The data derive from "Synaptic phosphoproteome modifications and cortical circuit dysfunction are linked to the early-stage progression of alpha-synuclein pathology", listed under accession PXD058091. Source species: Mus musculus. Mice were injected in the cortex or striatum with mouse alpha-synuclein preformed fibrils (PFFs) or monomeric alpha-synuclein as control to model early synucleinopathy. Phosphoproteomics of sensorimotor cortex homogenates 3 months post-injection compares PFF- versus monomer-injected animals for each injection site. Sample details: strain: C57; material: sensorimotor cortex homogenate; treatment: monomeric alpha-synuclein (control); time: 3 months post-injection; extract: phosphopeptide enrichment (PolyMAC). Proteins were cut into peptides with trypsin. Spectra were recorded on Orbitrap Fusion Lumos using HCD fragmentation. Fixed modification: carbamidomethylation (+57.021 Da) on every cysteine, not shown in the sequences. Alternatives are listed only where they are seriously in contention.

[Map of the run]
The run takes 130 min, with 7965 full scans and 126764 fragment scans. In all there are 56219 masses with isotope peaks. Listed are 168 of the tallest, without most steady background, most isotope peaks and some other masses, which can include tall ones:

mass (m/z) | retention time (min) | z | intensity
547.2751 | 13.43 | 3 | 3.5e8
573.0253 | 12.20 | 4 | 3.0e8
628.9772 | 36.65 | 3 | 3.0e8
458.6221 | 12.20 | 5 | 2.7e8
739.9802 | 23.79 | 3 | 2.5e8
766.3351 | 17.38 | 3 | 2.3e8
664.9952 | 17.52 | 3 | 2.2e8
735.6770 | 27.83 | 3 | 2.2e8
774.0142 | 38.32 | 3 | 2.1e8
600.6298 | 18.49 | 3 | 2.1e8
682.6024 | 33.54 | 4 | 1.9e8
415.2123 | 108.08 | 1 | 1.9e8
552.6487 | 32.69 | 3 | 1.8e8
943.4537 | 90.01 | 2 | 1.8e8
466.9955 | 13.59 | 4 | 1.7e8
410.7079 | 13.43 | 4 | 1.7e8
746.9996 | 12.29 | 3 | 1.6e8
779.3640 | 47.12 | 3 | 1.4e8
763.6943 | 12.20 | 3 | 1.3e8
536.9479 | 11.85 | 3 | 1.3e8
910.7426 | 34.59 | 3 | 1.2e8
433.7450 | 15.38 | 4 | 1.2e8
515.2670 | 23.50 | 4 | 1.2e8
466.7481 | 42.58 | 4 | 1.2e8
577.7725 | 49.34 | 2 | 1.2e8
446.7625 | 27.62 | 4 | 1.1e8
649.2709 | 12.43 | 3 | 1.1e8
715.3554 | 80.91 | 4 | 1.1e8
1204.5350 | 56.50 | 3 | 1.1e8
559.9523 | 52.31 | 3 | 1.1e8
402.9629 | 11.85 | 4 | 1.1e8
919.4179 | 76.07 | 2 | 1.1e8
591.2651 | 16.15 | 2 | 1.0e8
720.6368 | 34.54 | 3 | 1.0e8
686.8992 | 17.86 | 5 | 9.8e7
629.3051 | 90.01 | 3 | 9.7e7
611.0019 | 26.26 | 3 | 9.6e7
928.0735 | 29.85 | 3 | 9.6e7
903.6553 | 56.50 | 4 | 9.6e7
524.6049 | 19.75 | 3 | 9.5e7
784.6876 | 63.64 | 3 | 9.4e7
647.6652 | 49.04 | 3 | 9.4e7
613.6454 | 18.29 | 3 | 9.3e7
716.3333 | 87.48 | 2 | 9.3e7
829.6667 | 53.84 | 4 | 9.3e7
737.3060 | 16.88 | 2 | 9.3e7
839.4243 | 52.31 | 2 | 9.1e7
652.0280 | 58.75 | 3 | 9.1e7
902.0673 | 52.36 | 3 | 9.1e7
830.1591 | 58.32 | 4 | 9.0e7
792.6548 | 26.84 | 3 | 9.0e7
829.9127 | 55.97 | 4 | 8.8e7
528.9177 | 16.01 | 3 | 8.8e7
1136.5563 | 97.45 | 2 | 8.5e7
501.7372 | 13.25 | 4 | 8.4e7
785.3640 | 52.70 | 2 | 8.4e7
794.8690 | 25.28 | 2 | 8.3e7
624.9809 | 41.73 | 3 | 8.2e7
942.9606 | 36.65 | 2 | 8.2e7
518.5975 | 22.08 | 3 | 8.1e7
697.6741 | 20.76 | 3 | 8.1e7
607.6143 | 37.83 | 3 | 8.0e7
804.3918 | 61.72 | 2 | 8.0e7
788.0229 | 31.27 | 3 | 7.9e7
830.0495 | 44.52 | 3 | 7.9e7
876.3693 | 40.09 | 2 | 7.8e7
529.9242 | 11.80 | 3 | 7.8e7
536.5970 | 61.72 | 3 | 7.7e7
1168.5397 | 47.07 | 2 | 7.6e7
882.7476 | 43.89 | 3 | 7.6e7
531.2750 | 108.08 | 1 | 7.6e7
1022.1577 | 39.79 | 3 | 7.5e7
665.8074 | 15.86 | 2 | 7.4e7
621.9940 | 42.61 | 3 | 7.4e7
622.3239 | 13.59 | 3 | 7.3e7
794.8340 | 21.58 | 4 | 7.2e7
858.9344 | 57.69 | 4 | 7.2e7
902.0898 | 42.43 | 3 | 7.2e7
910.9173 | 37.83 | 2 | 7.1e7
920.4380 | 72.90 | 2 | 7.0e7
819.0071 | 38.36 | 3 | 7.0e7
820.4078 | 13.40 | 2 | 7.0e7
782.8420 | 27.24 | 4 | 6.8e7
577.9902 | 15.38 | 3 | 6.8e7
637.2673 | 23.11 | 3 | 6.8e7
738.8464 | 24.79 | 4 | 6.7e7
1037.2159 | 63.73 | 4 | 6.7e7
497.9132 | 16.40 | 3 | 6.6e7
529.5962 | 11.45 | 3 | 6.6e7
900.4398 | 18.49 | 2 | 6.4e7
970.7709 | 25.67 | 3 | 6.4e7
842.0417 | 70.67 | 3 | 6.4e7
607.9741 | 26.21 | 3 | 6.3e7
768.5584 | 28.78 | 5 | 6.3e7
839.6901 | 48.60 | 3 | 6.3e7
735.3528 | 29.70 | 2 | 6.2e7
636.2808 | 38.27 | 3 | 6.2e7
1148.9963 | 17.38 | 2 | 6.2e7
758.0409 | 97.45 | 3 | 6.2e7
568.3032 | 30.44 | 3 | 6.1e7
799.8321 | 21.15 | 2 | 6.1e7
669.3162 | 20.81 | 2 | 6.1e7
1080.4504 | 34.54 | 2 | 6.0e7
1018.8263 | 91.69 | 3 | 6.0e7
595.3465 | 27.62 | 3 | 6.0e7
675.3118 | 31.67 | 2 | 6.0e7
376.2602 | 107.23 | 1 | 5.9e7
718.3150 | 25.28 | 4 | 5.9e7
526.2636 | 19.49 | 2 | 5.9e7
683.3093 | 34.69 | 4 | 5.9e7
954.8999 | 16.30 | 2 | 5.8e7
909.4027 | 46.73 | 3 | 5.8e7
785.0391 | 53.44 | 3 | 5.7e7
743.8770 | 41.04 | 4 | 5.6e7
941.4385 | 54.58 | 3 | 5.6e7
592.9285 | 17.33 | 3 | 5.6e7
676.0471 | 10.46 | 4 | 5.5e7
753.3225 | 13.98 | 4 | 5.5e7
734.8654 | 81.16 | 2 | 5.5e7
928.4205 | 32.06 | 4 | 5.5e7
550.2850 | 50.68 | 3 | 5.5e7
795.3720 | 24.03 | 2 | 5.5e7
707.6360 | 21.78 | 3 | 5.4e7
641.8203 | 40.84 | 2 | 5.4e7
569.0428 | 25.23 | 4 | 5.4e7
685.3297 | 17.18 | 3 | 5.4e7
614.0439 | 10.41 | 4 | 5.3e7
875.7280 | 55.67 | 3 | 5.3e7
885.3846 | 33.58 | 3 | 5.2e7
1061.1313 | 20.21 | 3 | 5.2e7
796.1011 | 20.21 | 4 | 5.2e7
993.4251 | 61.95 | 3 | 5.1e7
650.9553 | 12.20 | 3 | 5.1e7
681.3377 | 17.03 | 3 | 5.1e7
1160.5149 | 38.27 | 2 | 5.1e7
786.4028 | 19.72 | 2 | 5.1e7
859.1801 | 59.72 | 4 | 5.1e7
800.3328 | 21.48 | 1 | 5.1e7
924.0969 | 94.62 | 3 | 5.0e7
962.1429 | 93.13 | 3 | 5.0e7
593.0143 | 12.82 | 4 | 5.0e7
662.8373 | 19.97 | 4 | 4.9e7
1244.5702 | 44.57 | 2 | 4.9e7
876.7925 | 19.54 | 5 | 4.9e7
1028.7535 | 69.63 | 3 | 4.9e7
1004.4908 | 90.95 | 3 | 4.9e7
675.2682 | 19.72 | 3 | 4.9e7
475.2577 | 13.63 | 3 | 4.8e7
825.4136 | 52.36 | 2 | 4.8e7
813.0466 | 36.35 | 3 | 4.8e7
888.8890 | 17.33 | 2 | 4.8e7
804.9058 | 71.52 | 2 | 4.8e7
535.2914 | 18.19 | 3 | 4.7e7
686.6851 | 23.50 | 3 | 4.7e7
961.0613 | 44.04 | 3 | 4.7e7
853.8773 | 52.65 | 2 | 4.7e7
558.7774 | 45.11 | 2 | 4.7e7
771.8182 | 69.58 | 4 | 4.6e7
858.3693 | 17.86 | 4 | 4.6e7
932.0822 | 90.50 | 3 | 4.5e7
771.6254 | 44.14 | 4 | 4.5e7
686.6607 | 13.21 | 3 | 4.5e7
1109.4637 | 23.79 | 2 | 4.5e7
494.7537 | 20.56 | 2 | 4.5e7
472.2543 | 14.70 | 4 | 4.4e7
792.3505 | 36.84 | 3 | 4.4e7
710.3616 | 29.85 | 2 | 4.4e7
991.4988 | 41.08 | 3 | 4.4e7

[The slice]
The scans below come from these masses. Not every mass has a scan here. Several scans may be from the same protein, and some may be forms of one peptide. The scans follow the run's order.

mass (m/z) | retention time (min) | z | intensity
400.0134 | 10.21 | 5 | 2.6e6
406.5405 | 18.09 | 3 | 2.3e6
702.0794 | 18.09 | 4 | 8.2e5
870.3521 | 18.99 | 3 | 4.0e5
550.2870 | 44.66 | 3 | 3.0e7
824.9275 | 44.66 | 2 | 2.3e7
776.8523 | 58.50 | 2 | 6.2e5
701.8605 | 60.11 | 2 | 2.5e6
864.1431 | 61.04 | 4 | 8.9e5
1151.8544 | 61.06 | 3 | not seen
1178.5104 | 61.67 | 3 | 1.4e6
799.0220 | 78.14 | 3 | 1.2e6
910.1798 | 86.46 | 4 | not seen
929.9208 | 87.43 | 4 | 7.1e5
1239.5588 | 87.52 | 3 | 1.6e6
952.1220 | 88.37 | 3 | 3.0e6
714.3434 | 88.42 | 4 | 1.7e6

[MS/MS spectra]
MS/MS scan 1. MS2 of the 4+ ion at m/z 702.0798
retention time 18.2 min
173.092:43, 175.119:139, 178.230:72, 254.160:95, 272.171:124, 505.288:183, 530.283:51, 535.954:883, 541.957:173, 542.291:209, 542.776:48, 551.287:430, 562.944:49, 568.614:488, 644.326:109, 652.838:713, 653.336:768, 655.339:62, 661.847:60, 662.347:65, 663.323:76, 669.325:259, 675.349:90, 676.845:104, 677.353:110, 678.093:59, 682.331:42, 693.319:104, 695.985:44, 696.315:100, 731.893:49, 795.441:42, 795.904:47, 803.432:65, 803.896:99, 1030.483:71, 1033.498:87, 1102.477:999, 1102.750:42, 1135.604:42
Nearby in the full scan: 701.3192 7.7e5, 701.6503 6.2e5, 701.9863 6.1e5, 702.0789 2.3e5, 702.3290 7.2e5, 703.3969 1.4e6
Peak annotations: 173.092 [b2+] | 175.119 [y1+] | 542.776 [y10-NH3++] | 551.287 [y10++] | 568.614 [y15+++] | 676.845 [y13-H3PO4++] | 803.432 [y6+] | 803.896 [y14++] | 1102.477 [b11+]
First choice: TAAGQEESGRDPRPAT(ph)PSGGREETLR (0.75) / TAAGQEESGRDPRPATPSGGREET(ph)LR (0.10)
The site of the modification is ambiguous.
Protein: Cystin-1 (Cys1, Q8R4T1)

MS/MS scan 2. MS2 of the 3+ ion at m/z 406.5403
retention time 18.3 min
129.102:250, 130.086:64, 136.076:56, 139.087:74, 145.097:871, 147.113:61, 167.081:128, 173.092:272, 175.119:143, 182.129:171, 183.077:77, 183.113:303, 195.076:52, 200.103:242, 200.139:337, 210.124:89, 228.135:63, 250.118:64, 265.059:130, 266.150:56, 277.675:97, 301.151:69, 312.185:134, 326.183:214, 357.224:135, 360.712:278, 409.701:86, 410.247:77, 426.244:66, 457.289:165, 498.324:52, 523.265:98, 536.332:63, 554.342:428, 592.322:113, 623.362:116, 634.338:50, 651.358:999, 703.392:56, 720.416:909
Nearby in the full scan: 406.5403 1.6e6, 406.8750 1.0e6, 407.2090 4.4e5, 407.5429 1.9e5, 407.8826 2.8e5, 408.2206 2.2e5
Peak annotations: 129.102 [y1-H2O+] | 130.086 [y1-NH3+] | 145.097 [a2+] | 147.113 [y1+] | 173.092 [b2+] | 200.103 [int AQ] | 200.139 [int QV-CO] | 228.135 [int QV] | 265.059 [int PS(ph)] | 277.675 [y5++] | 301.151 [b3+] | 312.185 [y6-H3PO4++] | 360.712 [y7-H3PO4++] | 409.701 [y7++] | 410.247 [y8-H3PO4++] | 457.289 [y4+] | 523.265 [y9++] | 554.342 [y5+] | 623.362 [y6-H3PO4+] | 720.416 [y7-H3PO4+]
First choice: TAQVPS(ph)PPRGK (0.99)
Protein: Apoptotic chromatin condensation inducer in the nucleus (Acin1, Q9JIX8)

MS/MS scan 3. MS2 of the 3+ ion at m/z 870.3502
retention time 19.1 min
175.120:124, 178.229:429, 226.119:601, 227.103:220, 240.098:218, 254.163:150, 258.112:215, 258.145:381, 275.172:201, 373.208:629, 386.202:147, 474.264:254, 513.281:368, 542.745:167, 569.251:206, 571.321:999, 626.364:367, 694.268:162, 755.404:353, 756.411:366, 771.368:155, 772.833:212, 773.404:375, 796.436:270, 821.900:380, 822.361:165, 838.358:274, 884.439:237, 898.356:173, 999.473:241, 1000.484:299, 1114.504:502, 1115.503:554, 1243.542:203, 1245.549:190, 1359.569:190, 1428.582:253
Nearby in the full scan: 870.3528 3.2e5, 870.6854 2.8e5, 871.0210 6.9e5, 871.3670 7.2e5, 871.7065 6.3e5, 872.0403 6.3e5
Peak annotations: 254.163 [b2+] | 258.145 [y2-H2O+] | 373.208 [y3+] | 474.264 [y4+] | 513.281 [b5+] | 542.745 [y9++] | 626.364 [b6+] | 755.404 [b7+] | 884.439 [b8+] | 999.473 [b9+] | 1000.484 [b9+ M+1] | 1114.504 [b10+] | 1115.503 [b10+ M+1] | 1243.542 [b11+]
First choice: RPSTAIEEDDEDS(ph)PSECHTPEK (0.75) / RPSTAIEEDDEDSPS(ph)ECHTPEK (0.15) / RPSTAIEEDDEDSPSECHT(ph)PEK (0.05)
The site of the modification is ambiguous.
Protein: Apoptosis-resistant E3 ubiquitin protein ligase 1 (Arel1, Q8CHG5)

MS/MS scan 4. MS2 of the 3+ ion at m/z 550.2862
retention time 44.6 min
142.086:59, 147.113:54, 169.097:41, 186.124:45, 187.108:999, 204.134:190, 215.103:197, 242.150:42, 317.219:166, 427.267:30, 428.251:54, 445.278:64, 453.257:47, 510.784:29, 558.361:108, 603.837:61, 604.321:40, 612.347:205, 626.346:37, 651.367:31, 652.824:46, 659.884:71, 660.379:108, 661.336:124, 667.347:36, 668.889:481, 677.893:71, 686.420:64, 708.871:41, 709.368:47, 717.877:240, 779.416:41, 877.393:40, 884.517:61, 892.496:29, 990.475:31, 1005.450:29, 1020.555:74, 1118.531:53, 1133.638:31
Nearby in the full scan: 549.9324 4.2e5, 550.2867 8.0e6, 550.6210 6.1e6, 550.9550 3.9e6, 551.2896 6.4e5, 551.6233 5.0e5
Peak annotations: 147.113 [y1+] | 186.124 [y2-H2O+] | 187.108 [a2+] | 204.134 [y2+] | 215.103 [b2+] | 242.150 [int QL] | 317.219 [y3+] | 427.267 [y4-H2O+] | 428.251 [y4-NH3+] | 445.278 [y4+] | 558.361 [y5+] | 612.347 [y11-H3PO4++] | 652.824 [y11-NH3++] | 661.336 [y11++] | 667.347 [b6-H3PO4+] | 668.889 [y12-H3PO4++] | 686.420 [y6+] | 708.871 [y12-H2O++] | 709.368 [y12-NH3++] | 717.877 [y12++] | 884.517 [y8+]
First choice: DVINRS(ph)PTQLQLGK (0.98)
Protein: Rho GTPase-activating protein 32 (Arhgap32, Q811P8)

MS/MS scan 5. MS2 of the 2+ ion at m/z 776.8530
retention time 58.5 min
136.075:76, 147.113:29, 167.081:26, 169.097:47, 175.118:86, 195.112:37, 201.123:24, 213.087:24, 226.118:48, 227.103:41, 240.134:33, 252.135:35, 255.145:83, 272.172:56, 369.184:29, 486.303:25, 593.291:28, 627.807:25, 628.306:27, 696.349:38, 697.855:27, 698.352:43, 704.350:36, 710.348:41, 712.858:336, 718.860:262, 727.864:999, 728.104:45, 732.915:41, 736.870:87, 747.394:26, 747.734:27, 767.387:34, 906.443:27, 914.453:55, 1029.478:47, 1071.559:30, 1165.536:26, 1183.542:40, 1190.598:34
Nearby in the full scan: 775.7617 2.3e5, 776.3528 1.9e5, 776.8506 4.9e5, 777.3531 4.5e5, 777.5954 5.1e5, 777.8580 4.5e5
Peak annotations: 136.075 [Imm-Y] | 175.118 [y1+] | 201.123 [b2+] | 255.145 [y2-NH3+] | 272.172 [y2+] | 369.184 [y3-NH3+] | 593.291 [y9++] | 627.807 [y10-H3PO4++] | 628.306 [y10-H3PO4++ M+1] | 696.349 [y5+] | 727.864 [p-H3PO4++] | 767.387 [y6+] | 906.443 [b8-H3PO4+] | 914.453 [y7+] | 1029.478 [y8+] | 1183.542 [b10-H3PO4+]
First choice: LSS(ph)RDFAFYNPR (0.95)
Protein: Rho GTPase-activating protein 32 (Arhgap32, Q811P8)

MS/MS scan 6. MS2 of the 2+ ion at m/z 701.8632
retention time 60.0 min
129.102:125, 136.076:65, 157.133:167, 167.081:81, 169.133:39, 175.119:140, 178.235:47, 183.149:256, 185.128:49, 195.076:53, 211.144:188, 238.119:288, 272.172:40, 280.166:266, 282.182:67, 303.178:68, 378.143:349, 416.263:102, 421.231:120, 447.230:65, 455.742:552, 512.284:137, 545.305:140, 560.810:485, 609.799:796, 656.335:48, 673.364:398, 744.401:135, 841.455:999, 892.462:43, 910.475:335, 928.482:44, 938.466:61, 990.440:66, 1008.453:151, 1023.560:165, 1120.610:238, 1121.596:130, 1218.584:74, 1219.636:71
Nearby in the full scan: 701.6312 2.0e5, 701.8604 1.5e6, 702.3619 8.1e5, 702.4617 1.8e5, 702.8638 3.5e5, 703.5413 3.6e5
Peak annotations: 157.133 [a2+] | 175.119 [y1+] | 183.149 [int LP-CO] | 185.128 [b2+] | 211.144 [int LP] | 282.182 [b3+] | 303.178 [y2+] | 378.143 [int PLS(ph)] | 416.263 [y3+] | 421.231 [y7++] | 455.742 [y8-H3PO4++] | 512.284 [y9-H3PO4++] | 545.305 [y4+] | 560.810 [y10-H3PO4++] | 609.799 [y10++] | 656.335 [y5-NH3+] | 673.364 [y5+] | 744.401 [y6+] | 841.455 [y7+] | 910.475 [y8-H3PO4+] | 990.440 [y8-H2O+] | 1008.453 [y8+] | 1023.560 [y9-H3PO4+] | 1120.610 [y10-H3PO4+] | 1218.584 [y10+]
First choice: ALPLS(ph)PAQELQR (0.99)
Protein: Ras and Rab interactor 1 (Rin1, Q921Q7)

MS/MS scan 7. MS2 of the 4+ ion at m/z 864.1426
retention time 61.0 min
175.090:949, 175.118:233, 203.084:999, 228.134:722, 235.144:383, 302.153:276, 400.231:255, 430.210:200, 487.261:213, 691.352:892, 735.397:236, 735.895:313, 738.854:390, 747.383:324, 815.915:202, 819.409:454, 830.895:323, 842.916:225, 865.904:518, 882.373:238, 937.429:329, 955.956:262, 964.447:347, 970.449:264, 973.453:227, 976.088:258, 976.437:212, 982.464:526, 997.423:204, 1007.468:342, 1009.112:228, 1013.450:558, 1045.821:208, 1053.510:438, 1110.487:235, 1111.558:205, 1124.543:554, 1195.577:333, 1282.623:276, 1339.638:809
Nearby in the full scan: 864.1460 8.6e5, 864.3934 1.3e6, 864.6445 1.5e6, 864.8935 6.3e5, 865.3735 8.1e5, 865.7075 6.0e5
Peak annotations: 175.090 [a2+] | 175.118 [y1+] | 203.084 [b2+] | 228.134 [int VQ] | 302.153 [b3+] | 400.231 [y3+] | 430.210 [b4+] | 487.261 [y4+] | 691.352 [y6+] | 738.854 [y14++] | 819.409 [y7+] | 830.895 [y16++] | 964.447 [y8-H2O+] | 982.464 [y8+] | 1013.450 [y19++] | 1053.510 [y9+] | 1124.543 [y10+] | 1195.577 [y11+] | 1282.623 [y12+] | 1339.638 [y13+]
First choice: AMVQVSDQTMHSIPTS(ph)PSHGSAAAYQGFSPQR (0.80) / AMVQVSDQTMHSIPT(ph)SPSHGSAAAYQGFSPQR (0.10)
The site of the modification is ambiguous.
Protein: Pleckstrin homology domain containing, family A member 5 (Plekha5, E9Q6H8)

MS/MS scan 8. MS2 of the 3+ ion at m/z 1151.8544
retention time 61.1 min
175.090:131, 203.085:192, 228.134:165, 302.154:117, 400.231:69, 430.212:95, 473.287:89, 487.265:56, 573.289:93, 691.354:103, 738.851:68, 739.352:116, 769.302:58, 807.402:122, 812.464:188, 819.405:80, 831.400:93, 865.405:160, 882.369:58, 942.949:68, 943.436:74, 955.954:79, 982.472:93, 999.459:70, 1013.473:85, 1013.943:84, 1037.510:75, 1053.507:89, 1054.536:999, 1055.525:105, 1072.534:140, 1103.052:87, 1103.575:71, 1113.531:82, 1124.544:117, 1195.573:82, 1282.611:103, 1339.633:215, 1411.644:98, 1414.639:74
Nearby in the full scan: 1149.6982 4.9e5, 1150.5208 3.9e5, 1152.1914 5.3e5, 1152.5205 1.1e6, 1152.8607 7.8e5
Peak annotations: 175.090 [a2+] | 203.085 [b2+] | 302.154 [b3+] | 400.231 [y3+] | 430.212 [b4+] | 487.265 [y4+] | 691.354 [y6+] | 738.851 [y14++] | 739.352 [y14++ M+1] | 819.405 [y7+] | 865.405 [y17-H3PO4++] | 982.472 [y8+] | 1053.507 [y9+] | 1124.544 [y10+] | 1195.573 [y11+] | 1282.611 [y12+] | 1339.633 [y13+] | 1411.644 [b13-NH3+]
First choice: AMVQVSDQTMHSIPTS(ph)PSHGSAAAYQGFSPQR (0.70) / AMVQVSDQTMHSIPTSPS(ph)HGSAAAYQGFSPQR (0.15)
The site of the modification is ambiguous.
Protein: Pleckstrin homology domain containing, family A member 5 (Plekha5, E9Q6H8)

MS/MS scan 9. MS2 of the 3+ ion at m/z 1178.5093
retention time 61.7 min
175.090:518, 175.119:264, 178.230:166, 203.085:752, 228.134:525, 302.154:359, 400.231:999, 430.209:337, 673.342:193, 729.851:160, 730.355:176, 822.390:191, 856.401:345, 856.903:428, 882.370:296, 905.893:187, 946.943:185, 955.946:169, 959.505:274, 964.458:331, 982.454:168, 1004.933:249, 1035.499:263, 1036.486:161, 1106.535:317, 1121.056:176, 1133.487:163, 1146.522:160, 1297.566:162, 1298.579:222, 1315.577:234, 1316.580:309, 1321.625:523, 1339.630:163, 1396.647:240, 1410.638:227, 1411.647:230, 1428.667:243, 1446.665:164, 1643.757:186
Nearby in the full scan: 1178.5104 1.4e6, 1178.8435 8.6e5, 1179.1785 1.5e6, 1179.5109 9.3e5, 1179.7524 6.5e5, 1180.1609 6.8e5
Peak annotations: 175.090 [a2+] | 175.119 [y1+] | 203.085 [b2+] | 228.134 [int VQ] | 302.154 [b3+] | 400.231 [y3+] | 430.209 [b4+] | 673.342 [y6-H3PO4+] | 729.851 [y14-H3PO4++] | 730.355 [y14-H3PO4++ M+1] | 964.458 [y8-H3PO4+] | 1035.499 [y9-H3PO4+] | 1106.535 [y10-H3PO4+] | 1133.487 [y9+] | 1297.566 [b12-H2O+] | 1298.579 [b12-H2O+ M+1] | 1315.577 [b12+] | 1316.580 [b12+ M+1] | 1321.625 [y13-H3PO4+] | 1410.638 [b13-H2O+] | 1411.647 [b13-NH3+] | 1428.667 [b13+]
First choice: AMVQVSDQTMHSIPTS(ph)PSHGSAAAYQGFS(ph)PQR (0.65) / AMVQVSDQTMHSIPT(ph)SPSHGSAAAYQGFS(ph)PQR (0.10) / AMVQVSDQTMHSIPTSPS(ph)HGSAAAYQGFS(ph)PQR (0.10)
The site of the modification is ambiguous.
Protein: Pleckstrin homology domain containing, family A member 5 (Plekha5, E9Q6H8)

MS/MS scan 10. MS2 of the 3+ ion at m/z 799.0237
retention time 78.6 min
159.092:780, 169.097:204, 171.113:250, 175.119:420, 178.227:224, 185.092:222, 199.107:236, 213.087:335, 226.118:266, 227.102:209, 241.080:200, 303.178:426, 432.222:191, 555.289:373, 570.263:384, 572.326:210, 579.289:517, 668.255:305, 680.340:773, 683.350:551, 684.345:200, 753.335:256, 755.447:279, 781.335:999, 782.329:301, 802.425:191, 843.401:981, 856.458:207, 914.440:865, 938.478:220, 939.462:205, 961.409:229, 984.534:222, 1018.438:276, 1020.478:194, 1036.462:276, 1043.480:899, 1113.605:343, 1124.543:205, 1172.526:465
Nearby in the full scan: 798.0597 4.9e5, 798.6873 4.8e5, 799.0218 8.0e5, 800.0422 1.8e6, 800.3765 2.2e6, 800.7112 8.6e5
Peak annotations: 159.092 [Imm-W] | 171.113 [int PT-CO] | 175.119 [y1+] | 199.107 [int PT] | 303.178 [y3+] | 432.222 [y4+] | 570.263 [b5-H3PO4+] | 579.289 [y5+] | 680.340 [y6+] | 683.350 [b6-H3PO4+] | 753.335 [a6+] | 781.335 [b6+] | 843.401 [y7+] | 914.440 [y8+] | 938.478 [b9-H3PO4+] | 961.409 [b8-H2O+] | 1018.438 [b9-H2O+] | 1036.462 [b9+] | 1043.480 [y9+] | 1124.543 [b10-H3PO4+] | 1172.526 [y10+]
First choice: RQST(ph)DLPTGWEEAYTFEGAR with an M+1 precursor (0.50) / RQS(ph)TDLPTGWEEAYTFEGAR with an M+1 precursor (0.45)
The site of the modification is ambiguous.
Protein: Pleckstrin homology domain containing, family A member 5 (Plekha5, E9Q6H8)

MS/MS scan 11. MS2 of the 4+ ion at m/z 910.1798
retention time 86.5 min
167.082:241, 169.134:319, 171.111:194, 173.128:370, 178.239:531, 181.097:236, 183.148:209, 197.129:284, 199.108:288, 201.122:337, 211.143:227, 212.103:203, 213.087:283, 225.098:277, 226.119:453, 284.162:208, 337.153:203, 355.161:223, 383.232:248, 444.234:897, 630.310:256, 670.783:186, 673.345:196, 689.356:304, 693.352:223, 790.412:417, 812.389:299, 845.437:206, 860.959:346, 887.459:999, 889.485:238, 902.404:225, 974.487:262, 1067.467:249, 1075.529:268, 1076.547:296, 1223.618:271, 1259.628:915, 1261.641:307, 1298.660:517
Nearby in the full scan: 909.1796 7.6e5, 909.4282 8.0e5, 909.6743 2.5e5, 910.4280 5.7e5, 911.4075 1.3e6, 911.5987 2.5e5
Peak annotations: 284.162 [int SPV] | 383.232 [int SPVV] | 444.234 [y9++] | 630.310 [y13++] | 693.352 [y7+] | 790.412 [y8+] | 887.459 [y9+] | 974.487 [y10+] | 1075.529 [y11+] | 1259.628 [y13+]
First choice: VGLVEDS(ph)PSTAGDGDDSPVVSLTVPSTSPPSSSGLSR with an M+1 precursor (0.25) / VGLVEDSPSTAGDGDDS(ph)PVVSLTVPSTSPPSSSGLSR with an M+1 precursor (0.20) / VGLVEDSPS(ph)TAGDGDDSPVVSLTVPSTSPPSSSGLSR with an M+1 precursor (0.05)
The site of the modification is ambiguous.
Protein: Phosphofurin acidic cluster sorting protein 1 (Pacs1, Q8K212), if the peptide is right

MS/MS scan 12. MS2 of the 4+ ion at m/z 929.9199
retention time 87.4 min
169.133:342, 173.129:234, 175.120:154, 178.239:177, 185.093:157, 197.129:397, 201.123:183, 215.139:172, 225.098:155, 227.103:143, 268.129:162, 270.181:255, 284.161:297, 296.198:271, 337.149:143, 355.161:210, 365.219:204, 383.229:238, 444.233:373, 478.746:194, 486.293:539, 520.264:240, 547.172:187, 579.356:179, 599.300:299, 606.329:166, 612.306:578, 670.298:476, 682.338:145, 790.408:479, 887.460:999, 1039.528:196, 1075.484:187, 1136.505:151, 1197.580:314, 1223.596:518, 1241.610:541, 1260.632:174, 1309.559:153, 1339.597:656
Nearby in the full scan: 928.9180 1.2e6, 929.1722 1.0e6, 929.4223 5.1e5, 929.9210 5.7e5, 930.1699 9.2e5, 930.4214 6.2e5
Peak annotations: 175.120 [y1+] | 270.181 [b3+] | 284.161 [int SPV] | 296.198 [int PVV] | 383.229 [int SPVV] | 444.233 [y9++] | 478.746 [y10-H3PO4++] | 606.329 [y6+] | 670.298 [y13++] | 682.338 [b7-H3PO4+] | 790.408 [y8+] | 887.460 [y9+] | 1136.505 [b11+] | 1241.610 [y13-H3PO4+] | 1339.597 [y13+]
First choice: VGLVEDS(ph)PSTAGDGDDSPVVSLTVPSTS(ph)PPSSSGLSR (0.50) / VGLVEDSPSTAGDGDDS(ph)PVVSLTVPSTS(ph)PPSSSGLSR (0.20) / VGLVEDSPSTAGDGDDSPVVS(ph)LTVPSTS(ph)PPSSSGLSR (0.05)
The site of the modification is ambiguous.
Protein: Phosphofurin acidic cluster sorting protein 1 (Pacs1, Q8K212), if the peptide is right

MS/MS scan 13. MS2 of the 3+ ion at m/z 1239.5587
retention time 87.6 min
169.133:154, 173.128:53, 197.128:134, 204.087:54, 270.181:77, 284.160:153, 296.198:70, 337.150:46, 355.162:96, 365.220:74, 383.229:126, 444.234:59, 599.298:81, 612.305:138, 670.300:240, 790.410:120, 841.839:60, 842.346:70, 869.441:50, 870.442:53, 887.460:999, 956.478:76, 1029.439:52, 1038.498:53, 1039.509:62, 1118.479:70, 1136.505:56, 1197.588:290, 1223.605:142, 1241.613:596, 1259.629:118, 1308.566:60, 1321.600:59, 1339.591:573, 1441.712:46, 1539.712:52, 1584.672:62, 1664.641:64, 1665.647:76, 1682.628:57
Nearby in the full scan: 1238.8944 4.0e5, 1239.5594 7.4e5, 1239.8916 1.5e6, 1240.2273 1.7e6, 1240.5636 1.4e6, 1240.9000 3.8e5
Peak annotations: 169.133 [int PV-CO] | 197.128 [int PV] | 270.181 [b3+] | 284.160 [int SPV] | 296.198 [int PVV] | 383.229 [int SPVV] | 444.234 [y9++] | 670.300 [y13++] | 790.410 [y8+] | 869.441 [y9-H2O+] | 870.442 [y9-NH3+] | 887.460 [y9+] | 956.478 [y10-H3PO4+] | 1118.479 [b11-H2O+] | 1241.613 [y13-H3PO4+] | 1339.591 [y13+] | 1539.712 [y15+] | 1584.672 [b17-H3PO4+] | 1664.641 [b17-H2O+] | 1665.647 [b17-H2O+ M+1]
First choice: VGLVEDS(ph)PSTAGDGDDSPVVSLTVPSTS(ph)PPSSSGLSR (0.45) / VGLVEDSPS(ph)TAGDGDDSPVVSLTVPSTS(ph)PPSSSGLSR (0.05)
The site of the modification is ambiguous.
Protein: Phosphofurin acidic cluster sorting protein 1 (Pacs1, Q8K212), if the peptide is right

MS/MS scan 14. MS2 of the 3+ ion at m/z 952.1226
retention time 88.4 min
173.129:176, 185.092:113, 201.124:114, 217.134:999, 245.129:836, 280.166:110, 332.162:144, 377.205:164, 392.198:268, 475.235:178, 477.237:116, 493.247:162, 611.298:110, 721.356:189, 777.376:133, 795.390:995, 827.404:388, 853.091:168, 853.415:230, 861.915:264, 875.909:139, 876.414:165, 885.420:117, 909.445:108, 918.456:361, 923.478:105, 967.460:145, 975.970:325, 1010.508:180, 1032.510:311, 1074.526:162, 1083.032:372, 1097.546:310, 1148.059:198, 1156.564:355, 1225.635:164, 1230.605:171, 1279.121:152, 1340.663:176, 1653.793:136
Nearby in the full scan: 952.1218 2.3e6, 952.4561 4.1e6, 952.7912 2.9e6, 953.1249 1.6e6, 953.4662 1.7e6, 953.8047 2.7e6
Peak annotations: 173.129 [a2+] | 185.092 [int SP] | 201.124 [b2+] | 217.134 [int PF-CO] | 245.129 [int PF] | 280.166 [b3-H2O+] | 332.162 [int SPF] | 377.205 [y3+] | 392.198 [int PFF] | 477.237 [int FTLD] | 493.247 [int PFFT] | 611.298 [y5+] | 721.356 [int PFFTLD] | 777.376 [y7-H2O+] | 795.390 [y7+] | 827.404 [y15++] | 861.915 [y16-H3PO4++] | 918.456 [y17-H3PO4++] | 923.478 [y8+] | 967.460 [y17++] | 975.970 [y18-H3PO4++] | 1010.508 [y9+] | 1032.510 [y19-H3PO4++] | 1083.032 [y20-H3PO4++] | 1097.546 [y10+] | 1156.564 [y21-H3PO4++] | 1225.635 [y11+] | 1340.663 [y12+] | 1653.793 [y15+]
First choice: LSPFFTLDLS(ph)PTDDKSSKPSSFTEK (0.99)
Protein: Rho GTPase-activating protein 32 (Arhgap32, Q811P8)

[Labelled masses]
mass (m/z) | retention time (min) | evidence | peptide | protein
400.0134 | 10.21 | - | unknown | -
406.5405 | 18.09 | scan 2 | TAQVPS(ph)PPRGK | Acin1
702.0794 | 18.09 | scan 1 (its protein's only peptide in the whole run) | TAAGQEESGRDPRPAT(ph)PSGGREETLR (site uncertain) | Cys1 (rests on one peptide)
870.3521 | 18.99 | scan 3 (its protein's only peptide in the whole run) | RPSTAIEEDDEDS(ph)PSECHTPEK (site uncertain) | Arel1 (rests on one peptide)
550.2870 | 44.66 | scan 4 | DVINRS(ph)PTQLQLGK | Arhgap32
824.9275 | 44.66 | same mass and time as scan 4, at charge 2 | DVINRS(ph)PTQLQLGK | Arhgap32
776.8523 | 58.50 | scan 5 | LSS(ph)RDFAFYNPR | Arhgap32
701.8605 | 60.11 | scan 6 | ALPLS(ph)PAQELQR | Rin1
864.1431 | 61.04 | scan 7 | AMVQVSDQTMHSIPTS(ph)PSHGSAAAYQGFSPQR (site uncertain) | Plekha5
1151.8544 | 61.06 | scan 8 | AMVQVSDQTMHSIPTS(ph)PSHGSAAAYQGFSPQR (site uncertain) | Plekha5
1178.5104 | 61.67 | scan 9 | AMVQVSDQTMHSIPTS(ph)PSHGSAAAYQGFS(ph)PQR (site uncertain) | Plekha5
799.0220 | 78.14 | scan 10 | RQST(ph)DLPTGWEEAYTFEGAR with an M+1 precursor (site uncertain) | Plekha5
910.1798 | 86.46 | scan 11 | VGLVEDS(ph)PSTAGDGDDSPVVSLTVPSTSPPSSSGLSR with an M+1 precursor (only a guess) | Pacs1, if the peptide is right
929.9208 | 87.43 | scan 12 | VGLVEDS(ph)PSTAGDGDDSPVVSLTVPSTS(ph)PPSSSGLSR (uncertain) | Pacs1, if the peptide is right
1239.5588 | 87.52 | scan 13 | VGLVEDS(ph)PSTAGDGDDSPVVSLTVPSTS(ph)PPSSSGLSR (only a guess) | Pacs1, if the peptide is right
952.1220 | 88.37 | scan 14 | LSPFFTLDLS(ph)PTDDKSSKPSSFTEK | Arhgap32
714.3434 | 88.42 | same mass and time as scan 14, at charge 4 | LSPFFTLDLS(ph)PTDDKSSKPSSFTEK | Arhgap32

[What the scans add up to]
- Scans 4, 5 and 14: 3 peptides of Rho GTPase-activating protein 32 (Arhgap32, Q811P8). These scans cover residues 862-886, 947-960 and 1687-1698 of its 2089 residues.
- Scans 7, 8, 9 and 10: 2 peptides of Pleckstrin homology domain containing, family A member 5 (Plekha5, E9Q6H8). These scans cover residues 54-73 and 535-566 of its 1269 residues.